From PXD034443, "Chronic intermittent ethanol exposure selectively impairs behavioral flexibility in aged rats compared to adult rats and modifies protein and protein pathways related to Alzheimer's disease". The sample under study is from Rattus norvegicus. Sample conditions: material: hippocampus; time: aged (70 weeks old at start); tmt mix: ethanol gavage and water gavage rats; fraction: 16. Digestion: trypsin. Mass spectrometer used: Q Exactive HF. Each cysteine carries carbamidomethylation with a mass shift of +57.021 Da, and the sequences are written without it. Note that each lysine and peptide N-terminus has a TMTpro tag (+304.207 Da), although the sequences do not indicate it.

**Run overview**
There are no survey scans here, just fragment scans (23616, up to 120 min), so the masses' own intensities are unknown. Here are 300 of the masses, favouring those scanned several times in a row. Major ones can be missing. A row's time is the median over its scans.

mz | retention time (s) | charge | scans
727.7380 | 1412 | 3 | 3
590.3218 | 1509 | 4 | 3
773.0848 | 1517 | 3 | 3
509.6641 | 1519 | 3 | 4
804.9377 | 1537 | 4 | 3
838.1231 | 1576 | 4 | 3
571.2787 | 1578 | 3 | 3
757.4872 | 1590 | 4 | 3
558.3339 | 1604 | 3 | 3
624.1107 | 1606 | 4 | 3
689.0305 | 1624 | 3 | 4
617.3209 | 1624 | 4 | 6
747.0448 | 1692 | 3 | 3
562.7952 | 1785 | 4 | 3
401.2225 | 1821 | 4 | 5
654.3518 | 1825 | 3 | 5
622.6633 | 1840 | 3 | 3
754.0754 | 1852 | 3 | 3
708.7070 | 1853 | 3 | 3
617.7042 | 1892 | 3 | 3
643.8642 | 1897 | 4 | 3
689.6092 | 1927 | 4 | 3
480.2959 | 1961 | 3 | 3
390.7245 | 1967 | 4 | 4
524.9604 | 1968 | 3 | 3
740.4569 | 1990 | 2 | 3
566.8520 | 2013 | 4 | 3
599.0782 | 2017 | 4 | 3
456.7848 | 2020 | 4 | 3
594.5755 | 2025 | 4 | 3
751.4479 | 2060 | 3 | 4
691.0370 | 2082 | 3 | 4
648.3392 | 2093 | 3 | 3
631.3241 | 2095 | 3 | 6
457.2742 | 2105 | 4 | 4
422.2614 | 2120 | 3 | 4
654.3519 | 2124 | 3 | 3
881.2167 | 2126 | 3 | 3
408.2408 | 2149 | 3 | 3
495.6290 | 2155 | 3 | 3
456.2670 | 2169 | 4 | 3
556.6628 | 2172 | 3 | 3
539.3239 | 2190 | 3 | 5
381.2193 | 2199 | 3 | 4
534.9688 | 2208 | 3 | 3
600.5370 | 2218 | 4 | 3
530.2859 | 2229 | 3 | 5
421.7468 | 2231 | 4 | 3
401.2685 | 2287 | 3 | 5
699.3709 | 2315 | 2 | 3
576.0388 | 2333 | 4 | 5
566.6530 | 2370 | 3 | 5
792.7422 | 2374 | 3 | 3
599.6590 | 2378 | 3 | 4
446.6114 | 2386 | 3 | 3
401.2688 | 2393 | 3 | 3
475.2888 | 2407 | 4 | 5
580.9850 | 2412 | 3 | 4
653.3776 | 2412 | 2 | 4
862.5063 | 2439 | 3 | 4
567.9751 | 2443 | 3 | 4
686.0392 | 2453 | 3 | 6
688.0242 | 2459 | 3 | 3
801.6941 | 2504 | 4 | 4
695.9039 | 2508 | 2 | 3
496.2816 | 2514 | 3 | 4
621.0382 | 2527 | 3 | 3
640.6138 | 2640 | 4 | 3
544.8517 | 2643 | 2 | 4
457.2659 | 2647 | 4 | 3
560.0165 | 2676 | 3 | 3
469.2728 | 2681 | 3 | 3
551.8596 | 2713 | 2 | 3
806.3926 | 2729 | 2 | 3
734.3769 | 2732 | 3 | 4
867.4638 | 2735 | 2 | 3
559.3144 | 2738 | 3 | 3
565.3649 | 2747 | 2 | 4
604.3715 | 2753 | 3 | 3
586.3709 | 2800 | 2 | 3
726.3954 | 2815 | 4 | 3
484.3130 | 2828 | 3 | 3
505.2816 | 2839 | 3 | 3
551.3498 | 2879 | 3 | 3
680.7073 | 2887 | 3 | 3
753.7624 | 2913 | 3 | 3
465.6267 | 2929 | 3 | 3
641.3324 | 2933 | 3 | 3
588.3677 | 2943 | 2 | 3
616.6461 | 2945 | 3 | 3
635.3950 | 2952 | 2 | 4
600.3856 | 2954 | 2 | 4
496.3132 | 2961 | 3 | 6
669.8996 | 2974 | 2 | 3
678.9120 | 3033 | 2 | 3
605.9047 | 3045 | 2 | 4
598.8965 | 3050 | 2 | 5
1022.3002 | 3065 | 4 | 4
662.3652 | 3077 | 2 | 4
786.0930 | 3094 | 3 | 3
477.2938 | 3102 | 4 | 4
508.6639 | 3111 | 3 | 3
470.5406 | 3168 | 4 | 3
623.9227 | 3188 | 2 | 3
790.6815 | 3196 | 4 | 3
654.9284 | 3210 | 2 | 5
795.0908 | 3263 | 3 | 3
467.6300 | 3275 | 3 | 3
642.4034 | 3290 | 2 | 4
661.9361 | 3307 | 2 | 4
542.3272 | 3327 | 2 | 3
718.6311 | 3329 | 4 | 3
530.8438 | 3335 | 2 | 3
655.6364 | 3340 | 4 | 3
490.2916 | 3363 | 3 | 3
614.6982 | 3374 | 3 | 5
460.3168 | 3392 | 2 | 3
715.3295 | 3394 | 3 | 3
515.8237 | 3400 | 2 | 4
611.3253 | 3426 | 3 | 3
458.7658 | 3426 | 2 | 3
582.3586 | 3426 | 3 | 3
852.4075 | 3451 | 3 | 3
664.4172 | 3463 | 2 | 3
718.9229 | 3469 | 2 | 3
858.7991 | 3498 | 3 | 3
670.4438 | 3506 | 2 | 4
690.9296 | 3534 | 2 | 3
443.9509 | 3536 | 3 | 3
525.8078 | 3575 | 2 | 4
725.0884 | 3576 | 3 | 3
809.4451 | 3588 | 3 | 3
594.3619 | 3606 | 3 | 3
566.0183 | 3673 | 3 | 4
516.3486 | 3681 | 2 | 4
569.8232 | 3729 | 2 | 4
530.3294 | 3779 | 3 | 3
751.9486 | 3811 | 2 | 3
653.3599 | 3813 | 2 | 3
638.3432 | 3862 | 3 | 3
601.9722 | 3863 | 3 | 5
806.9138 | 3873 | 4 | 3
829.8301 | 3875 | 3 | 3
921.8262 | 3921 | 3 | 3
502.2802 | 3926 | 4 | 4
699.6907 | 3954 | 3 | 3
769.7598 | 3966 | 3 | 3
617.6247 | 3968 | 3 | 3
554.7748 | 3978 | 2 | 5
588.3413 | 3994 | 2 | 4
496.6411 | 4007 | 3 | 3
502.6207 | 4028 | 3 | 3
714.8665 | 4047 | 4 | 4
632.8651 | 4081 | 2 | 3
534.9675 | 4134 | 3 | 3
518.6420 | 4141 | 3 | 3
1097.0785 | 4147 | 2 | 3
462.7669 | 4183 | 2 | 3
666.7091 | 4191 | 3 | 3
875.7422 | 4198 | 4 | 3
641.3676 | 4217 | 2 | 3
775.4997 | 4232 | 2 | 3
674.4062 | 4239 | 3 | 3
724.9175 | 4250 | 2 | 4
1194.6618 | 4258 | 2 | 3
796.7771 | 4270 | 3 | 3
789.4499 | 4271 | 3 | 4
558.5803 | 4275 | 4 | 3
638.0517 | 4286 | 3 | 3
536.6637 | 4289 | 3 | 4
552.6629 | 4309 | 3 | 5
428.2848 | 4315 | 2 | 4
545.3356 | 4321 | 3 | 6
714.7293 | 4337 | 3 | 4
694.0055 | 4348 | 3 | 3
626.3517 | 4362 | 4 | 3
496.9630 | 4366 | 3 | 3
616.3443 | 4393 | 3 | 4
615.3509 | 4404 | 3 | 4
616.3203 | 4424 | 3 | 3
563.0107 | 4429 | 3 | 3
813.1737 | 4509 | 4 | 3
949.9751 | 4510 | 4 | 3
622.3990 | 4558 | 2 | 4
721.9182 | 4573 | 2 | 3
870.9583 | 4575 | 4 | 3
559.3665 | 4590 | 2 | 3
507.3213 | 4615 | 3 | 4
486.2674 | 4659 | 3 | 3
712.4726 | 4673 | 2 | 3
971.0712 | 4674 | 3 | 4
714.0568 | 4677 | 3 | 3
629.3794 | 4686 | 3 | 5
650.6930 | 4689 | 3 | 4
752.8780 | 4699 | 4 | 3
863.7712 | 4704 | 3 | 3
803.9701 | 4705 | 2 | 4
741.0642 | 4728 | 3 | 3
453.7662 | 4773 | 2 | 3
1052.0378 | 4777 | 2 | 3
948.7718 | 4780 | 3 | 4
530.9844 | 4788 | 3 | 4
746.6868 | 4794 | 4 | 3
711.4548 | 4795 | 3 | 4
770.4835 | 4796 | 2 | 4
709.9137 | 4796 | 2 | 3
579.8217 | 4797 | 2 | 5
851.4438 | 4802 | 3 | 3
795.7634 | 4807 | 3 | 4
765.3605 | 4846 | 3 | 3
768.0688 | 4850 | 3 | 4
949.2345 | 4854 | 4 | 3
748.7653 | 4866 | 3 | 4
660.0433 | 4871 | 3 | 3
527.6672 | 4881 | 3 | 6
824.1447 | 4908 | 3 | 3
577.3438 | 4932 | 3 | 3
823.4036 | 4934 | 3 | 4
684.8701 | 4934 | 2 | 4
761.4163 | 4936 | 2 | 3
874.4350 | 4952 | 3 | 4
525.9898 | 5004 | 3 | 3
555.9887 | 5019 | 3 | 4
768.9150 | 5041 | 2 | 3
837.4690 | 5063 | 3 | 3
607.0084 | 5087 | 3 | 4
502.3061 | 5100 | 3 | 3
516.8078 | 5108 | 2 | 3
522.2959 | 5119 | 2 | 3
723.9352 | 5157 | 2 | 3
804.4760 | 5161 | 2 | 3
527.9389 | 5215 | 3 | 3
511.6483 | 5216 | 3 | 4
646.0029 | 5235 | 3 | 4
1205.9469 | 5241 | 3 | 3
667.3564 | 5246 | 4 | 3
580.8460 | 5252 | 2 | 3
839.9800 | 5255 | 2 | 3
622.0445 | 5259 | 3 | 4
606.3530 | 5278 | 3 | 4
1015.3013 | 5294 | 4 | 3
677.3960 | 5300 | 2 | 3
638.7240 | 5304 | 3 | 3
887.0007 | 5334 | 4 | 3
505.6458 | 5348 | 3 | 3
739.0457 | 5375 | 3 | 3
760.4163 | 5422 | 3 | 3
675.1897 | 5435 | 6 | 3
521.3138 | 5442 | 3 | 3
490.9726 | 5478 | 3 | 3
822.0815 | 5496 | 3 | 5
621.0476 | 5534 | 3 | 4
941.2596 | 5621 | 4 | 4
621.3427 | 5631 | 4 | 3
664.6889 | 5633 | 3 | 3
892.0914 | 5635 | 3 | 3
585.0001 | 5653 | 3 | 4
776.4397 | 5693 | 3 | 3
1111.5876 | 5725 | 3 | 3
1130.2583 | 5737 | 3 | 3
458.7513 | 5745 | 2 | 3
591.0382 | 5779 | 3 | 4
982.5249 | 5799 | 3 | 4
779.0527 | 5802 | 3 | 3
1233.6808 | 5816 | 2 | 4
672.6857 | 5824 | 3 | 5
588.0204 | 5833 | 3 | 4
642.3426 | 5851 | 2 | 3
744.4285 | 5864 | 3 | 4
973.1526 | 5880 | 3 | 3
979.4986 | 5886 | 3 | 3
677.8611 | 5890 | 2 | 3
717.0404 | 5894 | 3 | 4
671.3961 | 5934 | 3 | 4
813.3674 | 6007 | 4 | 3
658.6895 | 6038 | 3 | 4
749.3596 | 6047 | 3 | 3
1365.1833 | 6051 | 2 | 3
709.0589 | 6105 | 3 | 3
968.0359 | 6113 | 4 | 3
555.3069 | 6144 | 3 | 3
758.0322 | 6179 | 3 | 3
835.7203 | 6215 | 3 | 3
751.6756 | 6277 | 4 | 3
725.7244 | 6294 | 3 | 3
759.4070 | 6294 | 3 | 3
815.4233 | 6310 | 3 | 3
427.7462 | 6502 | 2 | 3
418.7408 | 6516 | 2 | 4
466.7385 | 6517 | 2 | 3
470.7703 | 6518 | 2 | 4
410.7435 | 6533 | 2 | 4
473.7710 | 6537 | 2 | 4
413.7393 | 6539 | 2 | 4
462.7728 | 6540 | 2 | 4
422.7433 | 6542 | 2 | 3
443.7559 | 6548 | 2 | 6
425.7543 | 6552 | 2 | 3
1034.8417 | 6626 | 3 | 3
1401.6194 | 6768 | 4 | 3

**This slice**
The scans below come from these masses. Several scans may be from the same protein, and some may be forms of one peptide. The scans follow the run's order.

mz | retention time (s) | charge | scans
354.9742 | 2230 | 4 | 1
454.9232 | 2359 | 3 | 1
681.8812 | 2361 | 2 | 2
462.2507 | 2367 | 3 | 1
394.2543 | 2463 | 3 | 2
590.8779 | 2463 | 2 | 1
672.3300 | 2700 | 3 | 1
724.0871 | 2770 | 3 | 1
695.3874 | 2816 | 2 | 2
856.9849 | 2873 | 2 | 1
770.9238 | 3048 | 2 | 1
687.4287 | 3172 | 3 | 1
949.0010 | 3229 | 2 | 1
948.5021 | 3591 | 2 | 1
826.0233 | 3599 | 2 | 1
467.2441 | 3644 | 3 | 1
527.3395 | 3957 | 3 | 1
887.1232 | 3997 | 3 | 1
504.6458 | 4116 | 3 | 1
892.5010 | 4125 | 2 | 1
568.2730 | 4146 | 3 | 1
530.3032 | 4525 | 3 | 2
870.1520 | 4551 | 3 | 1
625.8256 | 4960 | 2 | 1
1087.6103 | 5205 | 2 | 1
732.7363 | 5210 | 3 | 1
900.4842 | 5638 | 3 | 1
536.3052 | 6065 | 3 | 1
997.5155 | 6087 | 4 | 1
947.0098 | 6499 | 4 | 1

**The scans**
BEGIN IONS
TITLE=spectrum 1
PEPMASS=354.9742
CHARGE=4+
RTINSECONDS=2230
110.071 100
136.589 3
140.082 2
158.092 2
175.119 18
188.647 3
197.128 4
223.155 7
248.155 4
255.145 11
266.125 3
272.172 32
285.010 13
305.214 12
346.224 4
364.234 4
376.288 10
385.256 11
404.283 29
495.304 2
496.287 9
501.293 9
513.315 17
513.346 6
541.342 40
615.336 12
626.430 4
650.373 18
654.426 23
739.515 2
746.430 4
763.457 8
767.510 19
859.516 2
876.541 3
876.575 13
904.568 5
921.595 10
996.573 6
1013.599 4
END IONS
Ions assigned: 175.119 = y1 +R; 272.172 = y2 +P; 136.589 = y2^2; 385.256 = y3 +L; 513.315 = y4 +Q; 650.373 = y5 +H; 763.457 = y6 +L; 876.541 = y7 +L; 1013.599 = y8 +H; 404.283 = b1 +V; 541.342 = b2 +H; 654.426 = b3 +L; 767.510 = b4 +L; 904.568 = b5 +H; 158.092 = y1-NH3; 255.145 = y2-NH3; 495.304 = y4-H2O; 496.287 = y4-NH3; 746.430 = y6-NH3; 859.516 = y7-NH3; 996.573 = y8-NH3; 376.288 = a1; 513.346 = a2; 626.430 = a3; 739.515 = a4; 876.575 = a5; 266.125 = int(HQ); 364.234 = int(HLL); 501.293 = int(HLLH); 110.071 = H immonium; 305.214 = intact tag
Proposed sequence: VHLLHQLPR [0.99]
Protein: Protein tweety homolog 1 (Ttyh1, P0C5X8)

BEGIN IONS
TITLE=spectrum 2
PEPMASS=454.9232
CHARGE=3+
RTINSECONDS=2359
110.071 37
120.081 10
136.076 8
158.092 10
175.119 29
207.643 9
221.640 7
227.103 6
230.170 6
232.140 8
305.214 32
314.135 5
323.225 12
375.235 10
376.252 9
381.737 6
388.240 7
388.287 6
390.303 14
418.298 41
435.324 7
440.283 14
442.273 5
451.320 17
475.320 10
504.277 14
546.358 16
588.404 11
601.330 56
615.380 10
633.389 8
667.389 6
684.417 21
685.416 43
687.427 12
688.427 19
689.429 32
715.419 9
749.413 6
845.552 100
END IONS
Ions assigned: 175.119 = y1 +R; 375.235 = y3 +SI; 504.277 = y4 +E; 601.330 = y5 +P; 418.298 = b1 +L; 546.358 = b2 +Q; 633.389 = b3 +S; 158.092 = y1-NH3; 615.380 = b3-H2O; 390.303 = a1; 314.135 = int(SEP); 305.214 = intact tag
Proposed sequence: LQSEPESIR [0.99]
Protein: Clathrin light chain A (Clta, P08081)

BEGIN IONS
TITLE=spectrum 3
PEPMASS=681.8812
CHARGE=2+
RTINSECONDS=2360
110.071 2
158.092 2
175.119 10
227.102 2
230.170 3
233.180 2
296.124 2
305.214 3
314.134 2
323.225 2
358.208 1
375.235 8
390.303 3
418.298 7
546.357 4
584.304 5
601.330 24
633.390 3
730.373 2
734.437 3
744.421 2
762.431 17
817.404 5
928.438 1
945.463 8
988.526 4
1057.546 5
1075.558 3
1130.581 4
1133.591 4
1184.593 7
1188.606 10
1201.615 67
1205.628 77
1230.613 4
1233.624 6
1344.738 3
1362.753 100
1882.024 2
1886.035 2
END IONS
Same neutral mass as scan 2, in a different charge state and at about the same time. Recurring here: that scan's b1, b2, b3, y1, y3 and y5.
Ions assigned: 175.119 = y1 +R; 375.235 = y3 +SI; 601.330 = y5 +PE; 730.373 = y6 +E; 817.404 = y7 +S; 945.463 = y8 +Q; 418.298 = b1 +L; 546.357 = b2 +Q; 633.390 = b3 +S; 762.431 = b4 +E; 988.526 = b6 +PE; 1075.558 = b7 +S; 158.092 = y1-NH3; 358.208 = y3-NH3; 584.304 = y5-NH3; 928.438 = y8-NH3; 744.421 = b4-H2O; 1057.546 = b7-H2O; 390.303 = a1; 734.437 = a4; 1362.753 = p; 296.124 = int(SEP-H2O); 314.134 = int(SEP); 305.214 = intact tag
Proposed sequence: LQSEPESIR [0.99]
Protein: Clathrin light chain A (Clta, P08081)

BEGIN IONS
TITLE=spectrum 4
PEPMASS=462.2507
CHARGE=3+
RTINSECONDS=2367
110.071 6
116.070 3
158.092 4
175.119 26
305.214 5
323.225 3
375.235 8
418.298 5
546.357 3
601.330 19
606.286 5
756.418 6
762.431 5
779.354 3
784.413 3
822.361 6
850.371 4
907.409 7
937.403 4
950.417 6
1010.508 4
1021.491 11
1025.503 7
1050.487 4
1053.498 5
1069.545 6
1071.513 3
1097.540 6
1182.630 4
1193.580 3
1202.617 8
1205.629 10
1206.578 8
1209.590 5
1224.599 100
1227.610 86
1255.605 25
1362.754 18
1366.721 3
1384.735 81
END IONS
Against scan 3, this peptide measures about 21.98 Da heavier. The peaks in common include scan 3's b1, b2, y1, y3 and y5. Moved by the same mass: scan 3's b4 to 784.413, b6 to 1010.508, b7 to 1097.540.
Ions assigned: 175.119 = y1 +R; 375.235 = y3 +SI; 601.330 = y5 +PE; 418.298 = b1 +L; 546.357 = b2 +Q; 784.413 = b4 +SE[Cation:Na]; 1010.508 = b6 +PE; 1097.540 = b7 +S; 158.092 = y1-NH3; 822.361 = y7-NH3; 950.417 = y8-NH3; 756.418 = a4; 1069.545 = a7; 1384.735 = p; 305.214 = intact tag
Proposed sequence: LQSEPESIR with a sodium ion in place of a proton (+21.982 Da); the site is not settled [0.90]
Protein: Clathrin light chain A (Clta, P08081)

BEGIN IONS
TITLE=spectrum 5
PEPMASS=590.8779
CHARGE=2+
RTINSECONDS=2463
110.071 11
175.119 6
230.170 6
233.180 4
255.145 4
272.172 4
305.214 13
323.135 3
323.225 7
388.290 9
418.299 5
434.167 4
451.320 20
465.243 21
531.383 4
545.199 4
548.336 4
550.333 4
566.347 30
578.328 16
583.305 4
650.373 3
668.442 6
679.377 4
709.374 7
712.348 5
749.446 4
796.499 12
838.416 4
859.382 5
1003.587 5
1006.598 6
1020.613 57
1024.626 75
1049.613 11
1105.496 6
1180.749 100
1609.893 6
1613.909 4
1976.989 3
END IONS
Relative to scan 1, the neutral mass is about 236.13 Da lighter. Shared peaks include scan 1's y1, y2 and y5. Shifted by that mass: scan 1's b3 to 418.299 (b1 here), b4 to 531.383 (b2 here), b5 to 668.442 (b3 here).
Ions assigned: 175.119 = y1 +R; 272.172 = y2 +P; 650.373 = y5 +HQL; 418.299 = b1 +L; 531.383 = b2 +L; 668.442 = b3 +H; 796.499 = b4 +Q; 255.145 = y2-NH3; 1180.749 = p; 110.071 = H immonium; 305.214 = intact tag
Proposed sequence: LLHQLPR [0.85]
Protein: Protein tweety homolog 1 (Ttyh1, P0C5X8)

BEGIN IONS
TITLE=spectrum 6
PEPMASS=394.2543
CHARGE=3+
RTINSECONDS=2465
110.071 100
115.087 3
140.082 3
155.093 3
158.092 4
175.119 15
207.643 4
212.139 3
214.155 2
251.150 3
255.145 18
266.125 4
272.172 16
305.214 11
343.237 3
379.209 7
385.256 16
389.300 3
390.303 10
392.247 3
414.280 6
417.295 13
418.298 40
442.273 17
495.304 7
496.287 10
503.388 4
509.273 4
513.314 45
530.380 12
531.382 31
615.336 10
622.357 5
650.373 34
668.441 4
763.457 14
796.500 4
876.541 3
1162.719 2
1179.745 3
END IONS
The same neutral mass as scan 5, at another charge and at about the same time. Recurring here: scan 5's b1, b2, b3, b4, y1, y2 and y5.
Ions assigned: 175.119 = y1 +R; 272.172 = y2 +P; 385.256 = y3 +L; 513.314 = y4 +Q; 650.373 = y5 +H; 763.457 = y6 +L; 418.298 = b1 +L; 531.382 = b2 +L; 668.441 = b3 +H; 796.500 = b4 +Q; 158.092 = y1-NH3; 255.145 = y2-NH3; 496.287 = y4-NH3; 495.304 = b6-NH3^2; 390.303 = a1; 503.388 = a2; 251.150 = int(LH); 266.125 = int(HQ); 379.209 = int(LHQ); 110.071 = H immonium; 305.214 = intact tag
Proposed sequence: LLHQLPR [0.99]
Protein: Protein tweety homolog 1 (Ttyh1, P0C5X8)

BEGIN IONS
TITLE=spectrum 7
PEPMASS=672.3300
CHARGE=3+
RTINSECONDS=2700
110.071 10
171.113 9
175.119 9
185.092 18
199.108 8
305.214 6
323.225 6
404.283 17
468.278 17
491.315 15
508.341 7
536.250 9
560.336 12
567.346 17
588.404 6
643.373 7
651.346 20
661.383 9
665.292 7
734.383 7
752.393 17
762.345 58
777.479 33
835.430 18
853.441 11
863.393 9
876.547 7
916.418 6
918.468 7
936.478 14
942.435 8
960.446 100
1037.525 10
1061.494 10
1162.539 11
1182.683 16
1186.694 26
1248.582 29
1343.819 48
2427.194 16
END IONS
Ions assigned: 175.119 = y1 +R; 536.250 = y4 +EMT; 665.292 = y5 +E; 762.345 = y6 +P; 863.393 = y7 +T; 960.446 = y8 +P; 1061.494 = y9 +T; 1162.539 = y10 +T; 404.283 = b1 +V; 491.315 = b2 +S; 651.346 = b3 +C; 752.393 = b4 +T; 853.441 = b5 +T; 942.435 = y8-H2O; 734.383 = b4-H2O; 835.430 = b5-H2O; 936.478 = b6-H2O; 1037.525 = b7-H2O; 171.113 = int(TP-CO); 199.108 = int(TP); 305.214 = intact tag
Proposed sequence: VSCTTTTPTPEEMTR [0.99]
Protein: TGF-beta activated kinase 1 (MAP3K7) binding protein 3 (Tab3, A0A8I6ABN5)

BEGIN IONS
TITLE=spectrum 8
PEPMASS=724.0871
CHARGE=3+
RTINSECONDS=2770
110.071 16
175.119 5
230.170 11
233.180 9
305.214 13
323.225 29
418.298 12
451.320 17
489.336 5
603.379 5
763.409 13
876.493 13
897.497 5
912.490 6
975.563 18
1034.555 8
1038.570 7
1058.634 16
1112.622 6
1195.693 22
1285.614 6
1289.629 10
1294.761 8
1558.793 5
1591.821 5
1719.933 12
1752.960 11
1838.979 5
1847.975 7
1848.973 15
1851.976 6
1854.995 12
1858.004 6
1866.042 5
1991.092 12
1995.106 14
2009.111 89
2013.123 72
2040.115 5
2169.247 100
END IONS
Ions assigned: no ion series assigned
Proposed sequence: unknown

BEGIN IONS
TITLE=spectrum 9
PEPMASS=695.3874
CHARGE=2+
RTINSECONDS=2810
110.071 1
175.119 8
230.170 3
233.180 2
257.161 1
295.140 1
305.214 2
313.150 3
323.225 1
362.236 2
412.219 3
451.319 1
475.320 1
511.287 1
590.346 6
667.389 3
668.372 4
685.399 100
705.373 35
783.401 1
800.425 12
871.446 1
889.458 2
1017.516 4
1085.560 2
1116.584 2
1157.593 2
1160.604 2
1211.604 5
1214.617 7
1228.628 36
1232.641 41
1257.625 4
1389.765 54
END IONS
Ions assigned: 175.119 = y1 +R; 685.399 = y6; 800.425 = y7 +D; 362.236 = b1 +G; 475.320 = b2 +L; 590.346 = b3 +D; 705.373 = b4 +D; 889.458 = b6 +PS; 1017.516 = b7 +Q; 1116.584 = b8 +V; 257.161 = y2-NH3; 667.389 = y6-H2O; 668.372 = y6-NH3; 783.401 = y7-NH3; 871.446 = b6-H2O; 1389.765 = p; 295.140 = int(PSQ-H2O); 313.150 = int(PSQ); 412.219 = int(PSQV); 511.287 = int(PSQVV); 305.214 = intact tag
Proposed sequence: GLDDPSQVVR [0.99]
Protein: Importin 4 (Predicted), isoform CRA_b (Ipo4, A6KH24)

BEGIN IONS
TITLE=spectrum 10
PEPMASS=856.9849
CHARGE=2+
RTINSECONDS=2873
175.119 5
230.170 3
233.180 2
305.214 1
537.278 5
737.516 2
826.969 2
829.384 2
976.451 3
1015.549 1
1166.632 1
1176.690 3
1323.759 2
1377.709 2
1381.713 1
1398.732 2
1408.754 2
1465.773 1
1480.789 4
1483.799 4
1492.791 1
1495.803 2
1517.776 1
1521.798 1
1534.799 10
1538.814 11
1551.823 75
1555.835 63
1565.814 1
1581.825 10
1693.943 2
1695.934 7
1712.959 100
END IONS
Ions assigned: 175.119 = y1 +R; 537.278 = y4 +FSQ; 829.384 = y6 +YE; 976.451 = y7 +F; 737.516 = b1 +K; 1176.690 = b4 +FYE; 1323.759 = b5 +F; 1712.959 = p; 305.214 = intact tag
Proposed sequence: KFYEFSQR [0.90]
Protein: Fam49b protein (Cyrib, B2GUZ9)

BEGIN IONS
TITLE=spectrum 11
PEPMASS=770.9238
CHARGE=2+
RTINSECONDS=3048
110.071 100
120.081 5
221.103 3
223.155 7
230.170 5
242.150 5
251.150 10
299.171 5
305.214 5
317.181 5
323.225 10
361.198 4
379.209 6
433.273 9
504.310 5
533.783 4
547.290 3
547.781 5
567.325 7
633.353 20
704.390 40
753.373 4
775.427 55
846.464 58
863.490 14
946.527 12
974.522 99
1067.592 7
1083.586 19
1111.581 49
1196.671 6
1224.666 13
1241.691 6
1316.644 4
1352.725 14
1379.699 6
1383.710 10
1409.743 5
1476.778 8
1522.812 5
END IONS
Ions assigned: 317.181 = y3 +QGL; 567.325 = y5 +HL; 433.273 = b1 +Q; 504.310 = b2 +A; 633.353 = b3 +E; 704.390 = b4 +A; 775.427 = b5 +A; 846.464 = b6 +A; 974.522 = b7 +Q; 1111.581 = b8 +H; 1224.666 = b9 +L; 1352.725 = b10 +Q; 1409.743 = b11 +G; 299.171 = y3-H2O; 547.290 = b8-H2O^2; 547.781 = b8-NH3^2; 946.527 = a7; 1083.586 = a8; 1196.671 = a9; 223.155 = int(HL-CO); 242.150 = int(LQ); 251.150 = int(HL); 379.209 = int(QHL); 110.071 = H immonium; 305.214 = intact tag
Proposed sequence: QAEAAAQHLQGL [0.99]
Protein: Protein tweety homolog 1 (Ttyh1, P0C5X8)

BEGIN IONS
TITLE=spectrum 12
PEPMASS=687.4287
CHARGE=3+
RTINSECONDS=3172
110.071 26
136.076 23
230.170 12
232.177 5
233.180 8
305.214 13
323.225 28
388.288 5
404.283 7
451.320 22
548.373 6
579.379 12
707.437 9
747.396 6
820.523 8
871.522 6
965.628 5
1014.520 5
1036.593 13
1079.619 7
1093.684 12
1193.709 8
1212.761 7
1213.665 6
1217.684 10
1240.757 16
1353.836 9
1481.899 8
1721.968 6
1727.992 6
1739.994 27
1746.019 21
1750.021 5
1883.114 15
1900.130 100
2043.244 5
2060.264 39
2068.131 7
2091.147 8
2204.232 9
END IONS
Ions assigned: 451.320 = y1 +K; 579.379 = y2 +Q; 707.437 = y3 +Q; 820.523 = y4 +L; 404.283 = b1 +V; 965.628 = b3 +KE; 1093.684 = b4 +Q; 1240.757 = b5 +F; 1353.836 = b6 +L; 1481.899 = b7 +Q; 1212.761 = a5; 2060.264 = p; 305.214 = intact tag
Proposed sequence: VKEQFLQQK [0.99]
Protein: Golgin A3 (Golga3, D3ZLD5)

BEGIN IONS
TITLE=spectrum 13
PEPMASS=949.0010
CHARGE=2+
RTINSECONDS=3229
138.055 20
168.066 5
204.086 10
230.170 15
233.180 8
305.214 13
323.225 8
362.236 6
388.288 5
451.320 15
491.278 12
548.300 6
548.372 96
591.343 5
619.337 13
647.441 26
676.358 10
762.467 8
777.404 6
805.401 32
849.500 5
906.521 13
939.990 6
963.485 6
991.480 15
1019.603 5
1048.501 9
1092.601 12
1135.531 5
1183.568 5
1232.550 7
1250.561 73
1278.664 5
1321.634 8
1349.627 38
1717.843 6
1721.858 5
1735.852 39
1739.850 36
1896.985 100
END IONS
Ions assigned: 451.320 = y1 +K; 548.372 = y2 +P; 647.441 = y3 +V; 762.467 = y4 +D; 849.500 = y5 +S; 906.521 = y6 +G; 1092.601 = y7 +W; 1278.664 = y9 +GE; 362.236 = b1 +G; 491.278 = b2 +E; 548.300 = b3 +G; 619.337 = b4 +A; 676.358 = b5 +G; 805.401 = b6 +E; 991.480 = b7 +W; 1048.501 = b8 +G; 1135.531 = b9 +S; 1250.561 = b10 +D; 1349.627 = b11 +V; 1232.550 = b10-H2O; 591.343 = a4; 777.404 = a6; 963.485 = a7; 1321.634 = a11; 939.990 = p-H2O^2; 1896.985 = p; 305.214 = intact tag
Proposed sequence: GEGAGEWGSDVPK [0.99]
Protein: non-specific serine/threonine protein kinase (rCG_54042, A6JB87)

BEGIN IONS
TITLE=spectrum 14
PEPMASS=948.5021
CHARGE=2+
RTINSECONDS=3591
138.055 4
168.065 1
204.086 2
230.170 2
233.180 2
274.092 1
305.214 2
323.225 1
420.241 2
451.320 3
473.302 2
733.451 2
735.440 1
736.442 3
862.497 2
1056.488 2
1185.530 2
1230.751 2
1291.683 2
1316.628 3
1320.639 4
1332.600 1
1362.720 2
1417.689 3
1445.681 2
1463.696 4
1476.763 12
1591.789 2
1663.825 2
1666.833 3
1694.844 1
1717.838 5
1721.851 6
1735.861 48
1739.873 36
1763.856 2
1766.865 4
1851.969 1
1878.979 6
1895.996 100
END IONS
Ions assigned: 451.320 = y1 +K; 1291.683 = y9; 1362.720 = y10 +A; 1476.763 = y11 +N; 420.241 = b1 +D; 1056.488 = b8; 1185.530 = b9 +E; 1332.600 = b10 +F; 1445.681 = b11 +I; 1417.689 = a11; 1895.996 = p; 305.214 = intact tag
Proposed sequence: DNAGAATEEFIK plus a sodium ion in place of a proton (+21.982 Da), site not determined [0.40]
Protein: Fructose-bisphosphate aldolase C (Aldoc, P09117), if the peptide is right

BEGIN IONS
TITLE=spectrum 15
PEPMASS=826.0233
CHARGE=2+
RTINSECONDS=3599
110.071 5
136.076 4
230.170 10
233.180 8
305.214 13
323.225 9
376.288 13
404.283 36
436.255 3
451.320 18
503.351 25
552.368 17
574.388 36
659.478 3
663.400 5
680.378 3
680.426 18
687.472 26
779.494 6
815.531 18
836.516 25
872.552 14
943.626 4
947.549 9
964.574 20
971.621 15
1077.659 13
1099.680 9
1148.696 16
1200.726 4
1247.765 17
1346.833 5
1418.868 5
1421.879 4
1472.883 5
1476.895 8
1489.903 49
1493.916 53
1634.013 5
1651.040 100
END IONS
Ions assigned: 451.320 = y1 +K; 552.368 = y2 +T; 680.426 = y3 +Q; 779.494 = y4 +V; 836.516 = y5 +G; 964.574 = y6 +Q; 1077.659 = y7 +I; 1148.696 = y8 +A; 1247.765 = y9 +V; 404.283 = b1 +V; 503.351 = b2 +V; 574.388 = b3 +A; 687.472 = b4 +I; 815.531 = b5 +Q; 872.552 = b6 +G; 971.621 = b7 +V; 1099.680 = b8 +Q; 1200.726 = b9 +T; 663.400 = y3-NH3; 947.549 = y6-NH3; 376.288 = a1; 659.478 = a4; 943.626 = a7; 1651.040 = p; 305.214 = intact tag
Proposed sequence: VVAIQGVQTK [0.99]
Protein: Fibroblast growth factor 13 (Fgf13, Q9ERW3)

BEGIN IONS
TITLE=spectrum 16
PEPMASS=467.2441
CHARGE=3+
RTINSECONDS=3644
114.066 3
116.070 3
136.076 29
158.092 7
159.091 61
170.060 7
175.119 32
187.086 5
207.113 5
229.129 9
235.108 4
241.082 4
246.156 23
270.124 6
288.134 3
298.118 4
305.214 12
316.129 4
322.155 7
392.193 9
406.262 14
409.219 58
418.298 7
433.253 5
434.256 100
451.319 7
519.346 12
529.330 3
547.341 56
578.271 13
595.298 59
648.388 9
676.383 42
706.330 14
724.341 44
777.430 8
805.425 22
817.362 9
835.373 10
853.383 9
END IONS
Ions assigned: 175.119 = y1 +R; 246.156 = y2 +A; 409.219 = y3 +Y; 595.298 = y4 +W; 724.341 = y5 +E; 853.383 = y6 +E; 434.256 = b1 +E; 547.341 = b2 +L; 676.383 = b3 +E; 805.425 = b4 +E; 158.092 = y1-NH3; 229.129 = y2-NH3; 392.193 = y3-NH3; 578.271 = y4-NH3; 706.330 = y5-H2O; 835.373 = y6-H2O; 529.330 = b2-H2O; 406.262 = a1; 519.346 = a2; 648.388 = a3; 777.430 = a4; 207.113 = int(YA-CO); 235.108 = int(YA); 288.134 = int(EW-CO); 298.118 = int(EW-H2O); 316.129 = int(EW); 136.076 = Y immonium; 159.091 = W immonium; 305.214 = intact tag
Proposed sequence: ELEEWYAR [0.99]
Protein: Clathrin light chain A (Clta, P08081)

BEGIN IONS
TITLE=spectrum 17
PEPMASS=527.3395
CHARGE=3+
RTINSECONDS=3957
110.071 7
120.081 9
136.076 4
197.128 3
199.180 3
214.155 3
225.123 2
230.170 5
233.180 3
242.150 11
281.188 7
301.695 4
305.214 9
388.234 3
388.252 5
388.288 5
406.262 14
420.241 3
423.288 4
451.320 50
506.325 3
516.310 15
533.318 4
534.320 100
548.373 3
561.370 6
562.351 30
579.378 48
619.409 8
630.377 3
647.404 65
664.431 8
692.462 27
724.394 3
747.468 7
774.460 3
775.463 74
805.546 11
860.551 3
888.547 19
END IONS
Ions assigned: 451.320 = y1 +K; 579.378 = y2 +Q; 692.462 = y3 +L; 805.546 = y4 +L; 406.262 = b1 +T; 534.320 = b2 +Q; 647.404 = b3 +L; 775.463 = b4 +Q; 888.547 = b5 +L; 561.370 = y2-H2O; 562.351 = y2-NH3; 516.310 = b2-H2O; 630.377 = b3-NH3; 506.325 = a2; 619.409 = a3; 747.468 = a4; 860.551 = a5; 214.155 = int(QL-CO); 242.150 = int(QL); 305.214 = intact tag
Proposed sequence: TQLQLLQK [0.99]
Protein: Golgin A3 (Golga3, D3ZLD5)

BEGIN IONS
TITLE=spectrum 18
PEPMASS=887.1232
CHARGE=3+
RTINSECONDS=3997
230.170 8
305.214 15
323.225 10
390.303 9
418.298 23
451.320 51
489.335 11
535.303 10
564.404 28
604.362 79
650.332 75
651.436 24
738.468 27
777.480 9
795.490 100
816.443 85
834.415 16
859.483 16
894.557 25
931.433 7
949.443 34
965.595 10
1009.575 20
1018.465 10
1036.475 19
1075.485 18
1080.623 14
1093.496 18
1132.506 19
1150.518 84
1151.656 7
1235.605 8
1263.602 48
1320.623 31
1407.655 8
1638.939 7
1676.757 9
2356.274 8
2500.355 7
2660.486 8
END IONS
Ions assigned: 451.320 = y1 +K; 564.404 = y2 +L; 651.436 = y3 +S; 738.468 = y4 +S; 795.490 = y5 +G; 894.557 = y6 +V; 965.595 = y7 +A; 1080.623 = y8 +D; 1151.656 = y9 +A; 535.303 = b2 +TE; 650.332 = b3 +D; 834.415 = b5 +PS; 949.443 = b6 +D; 1036.475 = b7 +S; 1093.496 = b8 +G; 1150.518 = b9 +G; 1263.602 = b10 +L; 1320.623 = b11 +G; 1407.655 = b12 +S; 777.480 = y5-H2O; 931.433 = b6-H2O; 1018.465 = b7-H2O; 1075.485 = b8-H2O; 1132.506 = b9-H2O; 1676.757 = b15-H2O; 1235.605 = a10; 305.214 = intact tag
Proposed sequence: TEDPSDSGGLGSTADAVGSSLK [0.99]
Protein: Golgin A3 (Golga3, D3ZLD5)

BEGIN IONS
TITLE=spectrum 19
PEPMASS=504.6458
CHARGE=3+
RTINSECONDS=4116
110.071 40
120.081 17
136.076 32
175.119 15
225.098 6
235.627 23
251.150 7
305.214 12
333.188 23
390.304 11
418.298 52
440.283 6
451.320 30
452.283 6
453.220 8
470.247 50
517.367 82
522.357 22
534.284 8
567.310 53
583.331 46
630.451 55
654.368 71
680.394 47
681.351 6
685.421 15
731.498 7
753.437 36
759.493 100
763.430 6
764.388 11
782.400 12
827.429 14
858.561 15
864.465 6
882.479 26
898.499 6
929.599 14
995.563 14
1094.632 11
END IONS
Ions assigned: 175.119 = y1 +R; 333.188 = y3 +SA; 470.247 = y4 +H; 235.627 = y4^2; 583.331 = y5 +L; 654.368 = y6 +A; 753.437 = y7 +V; 882.479 = y8 +E; 995.563 = y9 +L; 1094.632 = y10 +V; 418.298 = b1 +I; 517.367 = b2 +V; 630.451 = b3 +L; 759.493 = b4 +E; 858.561 = b5 +V; 929.599 = b6 +A; 453.220 = y4-NH3; 864.465 = y8-H2O; 390.304 = a1; 731.498 = a4; 225.098 = int(HS); 251.150 = int(LH); 110.071 = H immonium; 305.214 = intact tag
Proposed sequence: IVLEVALHSAR [0.99]
Protein: Golgin A3 (Golga3, D3ZLD5)

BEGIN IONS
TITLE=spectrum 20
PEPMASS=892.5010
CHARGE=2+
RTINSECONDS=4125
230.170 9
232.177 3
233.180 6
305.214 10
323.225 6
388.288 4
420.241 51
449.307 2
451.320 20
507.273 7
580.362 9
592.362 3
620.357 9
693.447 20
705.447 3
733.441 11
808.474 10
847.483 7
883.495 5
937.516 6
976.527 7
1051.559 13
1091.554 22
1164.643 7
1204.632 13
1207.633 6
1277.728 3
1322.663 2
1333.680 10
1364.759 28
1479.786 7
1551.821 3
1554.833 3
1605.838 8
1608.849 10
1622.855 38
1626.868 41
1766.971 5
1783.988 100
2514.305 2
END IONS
Ions assigned: 451.320 = y1 +K; 580.362 = y2 +E; 693.447 = y3 +L; 808.474 = y4 +D; 937.516 = y5 +E; 1051.559 = y6 +N; 1164.643 = y7 +L; 1277.728 = y8 +L; 1364.759 = y9 +S; 420.241 = b1 +N[Deamidated]; 507.273 = b2 +S; 620.357 = b3 +L; 733.441 = b4 +L; 847.483 = b5 +N; 976.527 = b6 +E; 1091.554 = b7 +D; 1204.632 = b8 +L; 1333.680 = b9 +E; 592.362 = a3; 705.447 = a4; 883.495 = p-H2O^2; 1783.988 = p; 305.214 = intact tag
Proposed sequence: N[Deamidated]SLLNEDLEK [0.99]
Protein: Protein kinase C and casein kinase substrate in neurons protein 1 (Pacsin1, Q9Z0W5)

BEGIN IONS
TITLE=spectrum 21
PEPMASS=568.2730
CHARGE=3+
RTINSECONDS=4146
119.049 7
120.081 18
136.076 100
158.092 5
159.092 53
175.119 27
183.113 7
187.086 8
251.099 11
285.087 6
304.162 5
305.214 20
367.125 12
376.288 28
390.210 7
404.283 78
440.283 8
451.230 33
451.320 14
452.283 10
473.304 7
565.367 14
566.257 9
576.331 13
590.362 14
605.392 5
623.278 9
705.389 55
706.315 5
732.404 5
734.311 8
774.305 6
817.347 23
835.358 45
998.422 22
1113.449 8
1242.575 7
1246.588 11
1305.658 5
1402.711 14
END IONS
Ions assigned: 175.119 = y1 +R; 304.162 = y2 +E; 451.230 = y3 +F; 566.257 = y4 +D; 623.278 = y5 +G; 706.315 = y6 +T[Dehydrated]; 835.358 = y7 +E; 998.422 = y8 +Y; 1113.449 = y9 +D; 404.283 = b1 +V; 590.362 = b2 +W; 705.389 = b3 +D; 158.092 = y1-NH3; 817.347 = y7-H2O; 376.288 = a1; 120.081 = F immonium; 136.076 = Y immonium; 159.092 = W immonium; 305.214 = intact tag
Proposed sequence: VWDYET[Dehydrated]GDFER [0.85]; VWDYE[Dehydrated]TGDFER [0.05]
Protein: Platelet-activating factor acetylhydrolase IB subunit alpha (Pafah1b1, P63004)

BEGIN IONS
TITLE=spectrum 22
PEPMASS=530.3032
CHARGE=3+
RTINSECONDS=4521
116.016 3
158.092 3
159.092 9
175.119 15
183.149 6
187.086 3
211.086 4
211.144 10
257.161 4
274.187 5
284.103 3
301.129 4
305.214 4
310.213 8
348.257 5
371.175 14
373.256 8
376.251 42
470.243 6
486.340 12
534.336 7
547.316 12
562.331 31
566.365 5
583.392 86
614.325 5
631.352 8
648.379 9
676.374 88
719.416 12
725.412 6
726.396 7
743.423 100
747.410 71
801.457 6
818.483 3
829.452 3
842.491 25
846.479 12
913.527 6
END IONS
Ions assigned: 175.119 = y1 +R; 274.187 = y2 +V; 373.256 = y3 +V; 486.340 = y4 +L; 583.392 = y5 +P; 743.423 = y6 +C; 842.491 = y7 +V; 913.527 = y8 +A; 376.251 = b1 +A; 562.331 = b2 +W; 676.374 = b3 +N; 747.410 = b4 +A; 846.479 = b5 +V; 158.092 = y1-NH3; 257.161 = y2-NH3; 566.365 = y5-NH3; 726.396 = y6-NH3; 829.452 = b5-NH3; 348.257 = a1; 534.336 = a2; 648.379 = a3; 719.416 = a4; 818.483 = a5; 183.149 = int(PL-CO); 211.144 = int(PL); 301.129 = int(WN); 310.213 = int(PLV); 371.175 = int(CPL); 470.243 = int(VCPL); 159.092 = W immonium; 305.214 = intact tag
Proposed sequence: AWNAVCPLVVR [0.99]
Protein: a variant or close relative of Fam49b protein (Cyrib, B2GUZ9)

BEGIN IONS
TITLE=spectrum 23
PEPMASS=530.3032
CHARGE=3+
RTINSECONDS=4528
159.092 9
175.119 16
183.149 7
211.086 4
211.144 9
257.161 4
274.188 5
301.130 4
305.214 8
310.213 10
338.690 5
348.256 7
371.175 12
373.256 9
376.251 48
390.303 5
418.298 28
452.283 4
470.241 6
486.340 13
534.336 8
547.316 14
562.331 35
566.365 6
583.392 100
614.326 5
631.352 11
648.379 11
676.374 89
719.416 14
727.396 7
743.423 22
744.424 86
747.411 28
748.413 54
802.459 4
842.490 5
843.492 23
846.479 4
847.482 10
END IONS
Same precursor as scan 22 and at about the same time. Shared peaks include that scan's b5, y1, y2, y3, y4, y5, y6 and y7.
Ions assigned: 175.119 = y1 +R; 274.188 = y2 +V; 373.256 = y3 +V; 486.340 = y4 +L; 583.392 = y5 +P; 743.423 = y6 +C; 842.490 = y7 +V; 376.251 = b1 +A; 562.331 = b2 +W; 676.374 = b3 +N; 747.411 = b4 +A; 846.479 = b5 +V; 257.161 = y2-NH3; 566.365 = y5-NH3; 348.256 = a1; 534.336 = a2; 648.379 = a3; 719.416 = a4; 183.149 = int(PL-CO); 211.144 = int(PL); 301.130 = int(WN); 310.213 = int(PLV); 371.175 = int(CPL); 470.241 = int(VCPL); 159.092 = W immonium; 305.214 = intact tag
Proposed sequence: AWNAVCPLVVR [0.99]
Protein: a variant or close relative of Fam49b protein (Cyrib, B2GUZ9)

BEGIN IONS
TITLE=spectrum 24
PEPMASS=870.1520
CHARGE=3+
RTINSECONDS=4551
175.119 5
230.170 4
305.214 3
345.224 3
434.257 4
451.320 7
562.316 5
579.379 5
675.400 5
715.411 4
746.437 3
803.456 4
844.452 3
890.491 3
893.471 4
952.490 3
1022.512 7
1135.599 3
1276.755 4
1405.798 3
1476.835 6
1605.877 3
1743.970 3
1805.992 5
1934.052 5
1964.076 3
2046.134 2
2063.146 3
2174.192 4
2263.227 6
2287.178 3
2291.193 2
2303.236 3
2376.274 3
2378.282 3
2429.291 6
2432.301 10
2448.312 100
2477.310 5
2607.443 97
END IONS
Ions assigned: 175.119 = y1 +R; 345.224 = y3 +AV; 715.411 = y7; 844.452 = y8 +E; 1276.755 = y9 +K; 1405.798 = y10 +E; 1476.835 = y11 +A; 1605.877 = y12 +E; 1805.992 = y14 +SL; 1934.052 = y15 +Q; 434.257 = b1 +E; 562.316 = b2 +Q; 675.400 = b3 +I; 803.456 = b4 +Q; 890.491 = b5 +S; 2046.134 = b13-H2O; 305.214 = intact tag
Proposed sequence: EQIQSLEAEKEAVAEAVR [0.99]
Protein: Serine--tRNA ligase, mitochondrial (Sars2, D3ZM09)

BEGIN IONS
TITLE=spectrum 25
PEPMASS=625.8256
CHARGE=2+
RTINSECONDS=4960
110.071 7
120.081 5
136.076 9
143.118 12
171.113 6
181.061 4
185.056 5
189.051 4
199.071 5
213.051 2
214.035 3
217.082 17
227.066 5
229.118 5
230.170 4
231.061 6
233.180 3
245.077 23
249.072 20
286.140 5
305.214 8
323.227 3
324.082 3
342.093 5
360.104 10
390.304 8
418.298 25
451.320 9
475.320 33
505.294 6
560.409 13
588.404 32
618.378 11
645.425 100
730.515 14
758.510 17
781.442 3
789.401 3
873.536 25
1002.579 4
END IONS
Ions assigned: 249.072 = y2 +DD; 418.298 = b1 +L; 475.320 = b2 +G; 588.404 = b3 +L; 645.425 = b4 +G; 758.510 = b5 +I; 873.536 = b6 +D; 1002.579 = b7 +E; 231.061 = y2-H2O; 360.104 = y3-H2O; 390.304 = a1; 560.409 = a3; 730.515 = a5; 143.118 = int(GL-CO); 171.113 = int(GL); 217.082 = int(DE-CO); 227.066 = int(DE-H2O); 229.118 = int(ID); 245.077 = int(DE); 286.140 = int(GID); 305.214 = intact tag
Proposed sequence: LGLGIDEDD [0.99]
Protein: Heat shock protein HSP 90-alpha (Hsp90aa1, P82995)

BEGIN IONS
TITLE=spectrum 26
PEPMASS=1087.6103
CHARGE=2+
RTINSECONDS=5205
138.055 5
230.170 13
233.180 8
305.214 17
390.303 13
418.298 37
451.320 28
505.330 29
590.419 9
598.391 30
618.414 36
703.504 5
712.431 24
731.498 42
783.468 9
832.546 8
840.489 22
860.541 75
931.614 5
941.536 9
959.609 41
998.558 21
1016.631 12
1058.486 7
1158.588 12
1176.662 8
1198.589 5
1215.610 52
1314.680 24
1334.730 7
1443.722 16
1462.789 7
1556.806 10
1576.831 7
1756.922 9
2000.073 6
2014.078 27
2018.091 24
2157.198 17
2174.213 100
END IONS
Ions assigned: 451.320 = y1 +K; 598.391 = y2 +F; 712.431 = y3 +N; 783.468 = y4 +A; 840.489 = y5 +G; 941.536 = y6 +T; 998.558 = y7 +G; 1158.588 = y8 +C; 1215.610 = y9 +G; 1314.680 = y10 +V; 1443.722 = y11 +E; 1556.806 = y12 +L; 1756.922 = y14 +SL; 418.298 = b1 +L; 505.330 = b2 +S; 618.414 = b3 +L; 731.498 = b4 +L; 860.541 = b5 +E; 959.609 = b6 +V; 1016.631 = b7 +G; 1176.662 = b8 +C; 1334.730 = b10 +GT; 1462.789 = b12 +GA; 1576.831 = b13 +N; 1198.589 = y9-NH3; 390.303 = a1; 590.419 = a3; 703.504 = a4; 832.546 = a5; 931.614 = a6; 2174.213 = p; 305.214 = intact tag
Proposed sequence: LSLLEVGCGTGANFK [0.99]
Protein: Thiol methyltransferase 1A (Tmt1a, Q3KRE2)

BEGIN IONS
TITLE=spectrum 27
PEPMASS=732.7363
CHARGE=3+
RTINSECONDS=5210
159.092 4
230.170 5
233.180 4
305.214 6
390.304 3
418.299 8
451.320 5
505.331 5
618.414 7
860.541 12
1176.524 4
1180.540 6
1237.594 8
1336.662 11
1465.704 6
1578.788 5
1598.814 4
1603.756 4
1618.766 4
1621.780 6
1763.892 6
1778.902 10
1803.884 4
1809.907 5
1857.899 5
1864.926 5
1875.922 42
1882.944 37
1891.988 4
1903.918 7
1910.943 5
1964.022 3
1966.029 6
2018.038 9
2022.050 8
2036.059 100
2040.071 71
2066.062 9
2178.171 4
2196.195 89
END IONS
Ions assigned: no ion series assigned
Proposed sequence: no peptide assigned

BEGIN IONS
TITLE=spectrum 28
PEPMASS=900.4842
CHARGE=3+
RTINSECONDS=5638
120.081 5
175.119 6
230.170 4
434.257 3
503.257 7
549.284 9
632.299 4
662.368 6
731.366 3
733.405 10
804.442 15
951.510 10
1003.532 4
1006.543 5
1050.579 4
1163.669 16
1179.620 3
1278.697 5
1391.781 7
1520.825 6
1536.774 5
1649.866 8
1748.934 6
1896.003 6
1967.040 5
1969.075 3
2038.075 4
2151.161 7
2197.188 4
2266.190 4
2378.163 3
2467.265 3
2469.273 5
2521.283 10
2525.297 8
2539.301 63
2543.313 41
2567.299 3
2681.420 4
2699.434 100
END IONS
Ions assigned: 175.119 = y1 +R; 503.257 = y4 +AQE; 632.299 = y5 +E; 731.366 = y6 +V; 1163.669 = y7 +K; 1278.697 = y8 +D; 1391.781 = y9 +L; 1520.825 = y10 +E; 1649.866 = y11 +E; 1748.934 = y12 +V; 1896.003 = y13 +F; 1967.040 = y14 +A; 2038.075 = y15 +A; 2151.161 = y16 +L; 2266.190 = y17 +D; 434.257 = b1 +E; 549.284 = b2 +D; 662.368 = b3 +L; 733.405 = b4 +A; 804.442 = b5 +A; 951.510 = b6 +F; 1050.579 = b7 +V; 1179.620 = b8 +E; 1536.774 = b11 +ELD; 1969.075 = b12 +K; 2197.188 = b14 +VE; 2699.434 = p; 120.081 = F immonium
Proposed sequence: EDLAAFVEELDKVEAQER [0.99]
Protein: DNA topoisomerase 2 (Top2b, A0A8I5Y7L4)

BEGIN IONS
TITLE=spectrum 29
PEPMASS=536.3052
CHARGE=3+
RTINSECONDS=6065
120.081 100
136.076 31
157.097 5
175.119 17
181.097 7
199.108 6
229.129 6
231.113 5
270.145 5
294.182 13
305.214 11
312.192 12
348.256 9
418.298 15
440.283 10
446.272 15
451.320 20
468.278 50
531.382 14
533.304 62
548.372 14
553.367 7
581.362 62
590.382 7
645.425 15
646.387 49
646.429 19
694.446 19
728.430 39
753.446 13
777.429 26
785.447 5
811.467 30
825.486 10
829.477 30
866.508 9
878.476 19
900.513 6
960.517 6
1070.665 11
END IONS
Ions assigned: 175.119 = y1 +R; 446.272 = y4 +SLA; 533.304 = y5 +S; 646.387 = y6 +L; 777.429 = y7 +M; 878.476 = y8 +T; 468.278 = b1 +Y; 581.362 = b2 +I; 728.430 = b3 +F; 829.477 = b4 +T; 960.517 = b5 +M; 229.129 = y2-NH3; 811.467 = b4-H2O; 440.283 = a1; 553.367 = a2; 120.081 = F immonium; 136.076 = Y immonium; 305.214 = intact tag
Proposed sequence: YIFTMLSSLAR picked at isotope +1 [0.99]
Protein: DNA topoisomerase 2 (Top2b, A0A8I5Y7L4)

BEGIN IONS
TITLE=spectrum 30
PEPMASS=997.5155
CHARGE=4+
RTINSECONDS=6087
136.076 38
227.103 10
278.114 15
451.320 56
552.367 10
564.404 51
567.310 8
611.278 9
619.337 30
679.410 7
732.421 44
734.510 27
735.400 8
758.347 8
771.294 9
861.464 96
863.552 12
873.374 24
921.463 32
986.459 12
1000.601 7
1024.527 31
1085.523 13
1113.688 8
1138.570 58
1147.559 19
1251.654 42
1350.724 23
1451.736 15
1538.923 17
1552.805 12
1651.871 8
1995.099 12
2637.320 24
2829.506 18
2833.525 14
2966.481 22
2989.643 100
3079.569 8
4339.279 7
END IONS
Ions assigned: 451.320 = y1 +K; 564.404 = y2 +I; 734.510 = y4 +GI; 863.552 = y5 +E; 1552.805 = y11; 1651.871 = y12 +V; 2637.320 = y22; 619.337 = b3 +NAE; 732.421 = b4 +I; 861.464 = b5 +E; 1024.527 = b6 +Y; 1138.570 = b7 +N; 1251.654 = b8 +I; 1350.724 = b9 +V; 278.114 = int(YN); 136.076 = Y immonium
Proposed sequence: NAEIEYNIVPGDGGNLFDIVTDEDTQEGIIK [0.90]
Protein: Cadherin-12 (Cdh12, F1M1A2)

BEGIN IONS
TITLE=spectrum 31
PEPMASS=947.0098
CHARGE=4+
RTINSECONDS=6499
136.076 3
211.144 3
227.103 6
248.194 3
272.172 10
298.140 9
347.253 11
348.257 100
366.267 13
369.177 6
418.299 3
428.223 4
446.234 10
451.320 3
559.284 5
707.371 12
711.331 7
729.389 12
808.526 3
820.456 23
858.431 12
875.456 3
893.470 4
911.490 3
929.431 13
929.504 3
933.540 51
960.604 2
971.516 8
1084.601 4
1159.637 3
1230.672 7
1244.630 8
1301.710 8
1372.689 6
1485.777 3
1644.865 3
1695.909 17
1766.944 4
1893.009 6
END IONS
Ions assigned: 272.172 = y2 +PR; 559.284 = y5 +SAE; 729.389 = y7 +GL; 858.431 = y8 +E; 971.516 = y9 +I; 1084.601 = y10 +L; 1244.630 = y11 +C; 1372.689 = y12 +Q; 1485.777 = y13 +L; 1695.909 = y15 +PL; 1766.944 = y16 +A; 418.299 = b1 +I; 707.371 = b3 +CE; 820.456 = b4 +L; 933.540 = b5 +L; 1159.637 = b7 +PE; 1230.672 = b8 +A; 1301.710 = b9 +A; 875.456 = y16-NH3^2; 1893.009 = p^2; 211.144 = int(LP); 227.103 = int(PE); 298.140 = int(PEA); 369.177 = int(PEAA); 136.076 = Y immonium
Proposed sequence: ICELLPEAAINDVYLAPLLQCLIEGLSAEPR [0.99]
Protein: Importin subunit beta-1 (Kpnb1, F2Z3Q8)

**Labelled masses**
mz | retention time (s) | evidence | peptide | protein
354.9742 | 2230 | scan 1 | VHLLHQLPR | Ttyh1
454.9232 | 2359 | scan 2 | LQSEPESIR | Clta
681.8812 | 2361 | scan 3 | LQSEPESIR | Clta
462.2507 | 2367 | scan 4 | LQSEPESIR, carrying a sodium ion in place of a proton (+21.982 Da) at an undetermined site | Clta
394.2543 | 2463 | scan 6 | LLHQLPR | Ttyh1
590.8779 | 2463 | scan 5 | LLHQLPR | Ttyh1
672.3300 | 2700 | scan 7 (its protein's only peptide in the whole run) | VSCTTTTPTPEEMTR | Tab3 (rests on one peptide)
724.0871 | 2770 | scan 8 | no label | -
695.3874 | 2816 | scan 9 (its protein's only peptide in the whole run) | GLDDPSQVVR | Ipo4 (rests on one peptide)
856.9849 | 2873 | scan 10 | KFYEFSQR | Cyrib
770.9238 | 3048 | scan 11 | QAEAAAQHLQGL | Ttyh1
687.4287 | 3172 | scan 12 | VKEQFLQQK | Golga3
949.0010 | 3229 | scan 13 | GEGAGEWGSDVPK | non-specific serine/threonine protein kinase (A6JB87)
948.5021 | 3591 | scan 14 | DNAGAATEEFIK with a sodium ion in place of a proton (+21.982 Da) (unlocalised) (only a guess) | Aldoc, if the peptide is right
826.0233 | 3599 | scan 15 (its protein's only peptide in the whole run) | VVAIQGVQTK | Fgf13 (rests on one peptide)
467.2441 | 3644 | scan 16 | ELEEWYAR | Clta
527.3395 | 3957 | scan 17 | TQLQLLQK | Golga3
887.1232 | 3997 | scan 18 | TEDPSDSGGLGSTADAVGSSLK | Golga3
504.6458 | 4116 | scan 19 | IVLEVALHSAR | Golga3
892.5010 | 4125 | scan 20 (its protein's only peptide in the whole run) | N[Deamidated]SLLNEDLEK | Pacsin1 (rests on one peptide)
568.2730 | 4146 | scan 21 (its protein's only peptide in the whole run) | VWDYET[Dehydrated]GDFER (site uncertain) | Pafah1b1 (rests on one peptide)
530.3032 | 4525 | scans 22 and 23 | AWNAVCPLVVR | a variant or close relative of Cyrib
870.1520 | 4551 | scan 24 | EQIQSLEAEKEAVAEAVR | Sars2
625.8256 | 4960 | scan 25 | LGLGIDEDD | Hsp90aa1
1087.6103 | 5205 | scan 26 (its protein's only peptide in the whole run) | LSLLEVGCGTGANFK | Tmt1a (rests on one peptide)
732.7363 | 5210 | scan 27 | no label | -
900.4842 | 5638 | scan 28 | EDLAAFVEELDKVEAQER | Top2b
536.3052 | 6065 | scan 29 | YIFTMLSSLAR picked at isotope +1 | Top2b
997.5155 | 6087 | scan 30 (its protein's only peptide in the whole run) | NAEIEYNIVPGDGGNLFDIVTDEDTQEGIIK | Cdh12 (rests on one peptide)
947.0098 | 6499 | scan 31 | ICELLPEAAINDVYLAPLLQCLIEGLSAEPR | Kpnb1

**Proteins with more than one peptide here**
- Scans 1, 5, 6 and 11: 3 peptides of Protein tweety homolog 1 (Ttyh1, P0C5X8). These scans cover residues 13-21 and 178-189 of its 450 residues.
- Scans 2, 3, 4 and 16: 2 peptides of Clathrin light chain A (Clta, P08081). These scans cover residues 103-111 and 142-149 of its 248 residues.
- Scans 10, 22 and 23: 2 peptides of Fam49b protein (Cyrib, B2GUZ9) or of its close relatives.
- Scans 12, 17, 18 and 19: 4 peptides of Golgin A3 (Golga3, D3ZLD5). These scans cover residues 251-272, 772-782, 837-845 and 1259-1266 of its 1487 residues.
- Scans 28 and 29: 2 peptides of DNA topoisomerase 2 (Top2b, A0A8I5Y7L4). These scans cover residues 814-824 and 1175-1192 of its 1614 residues.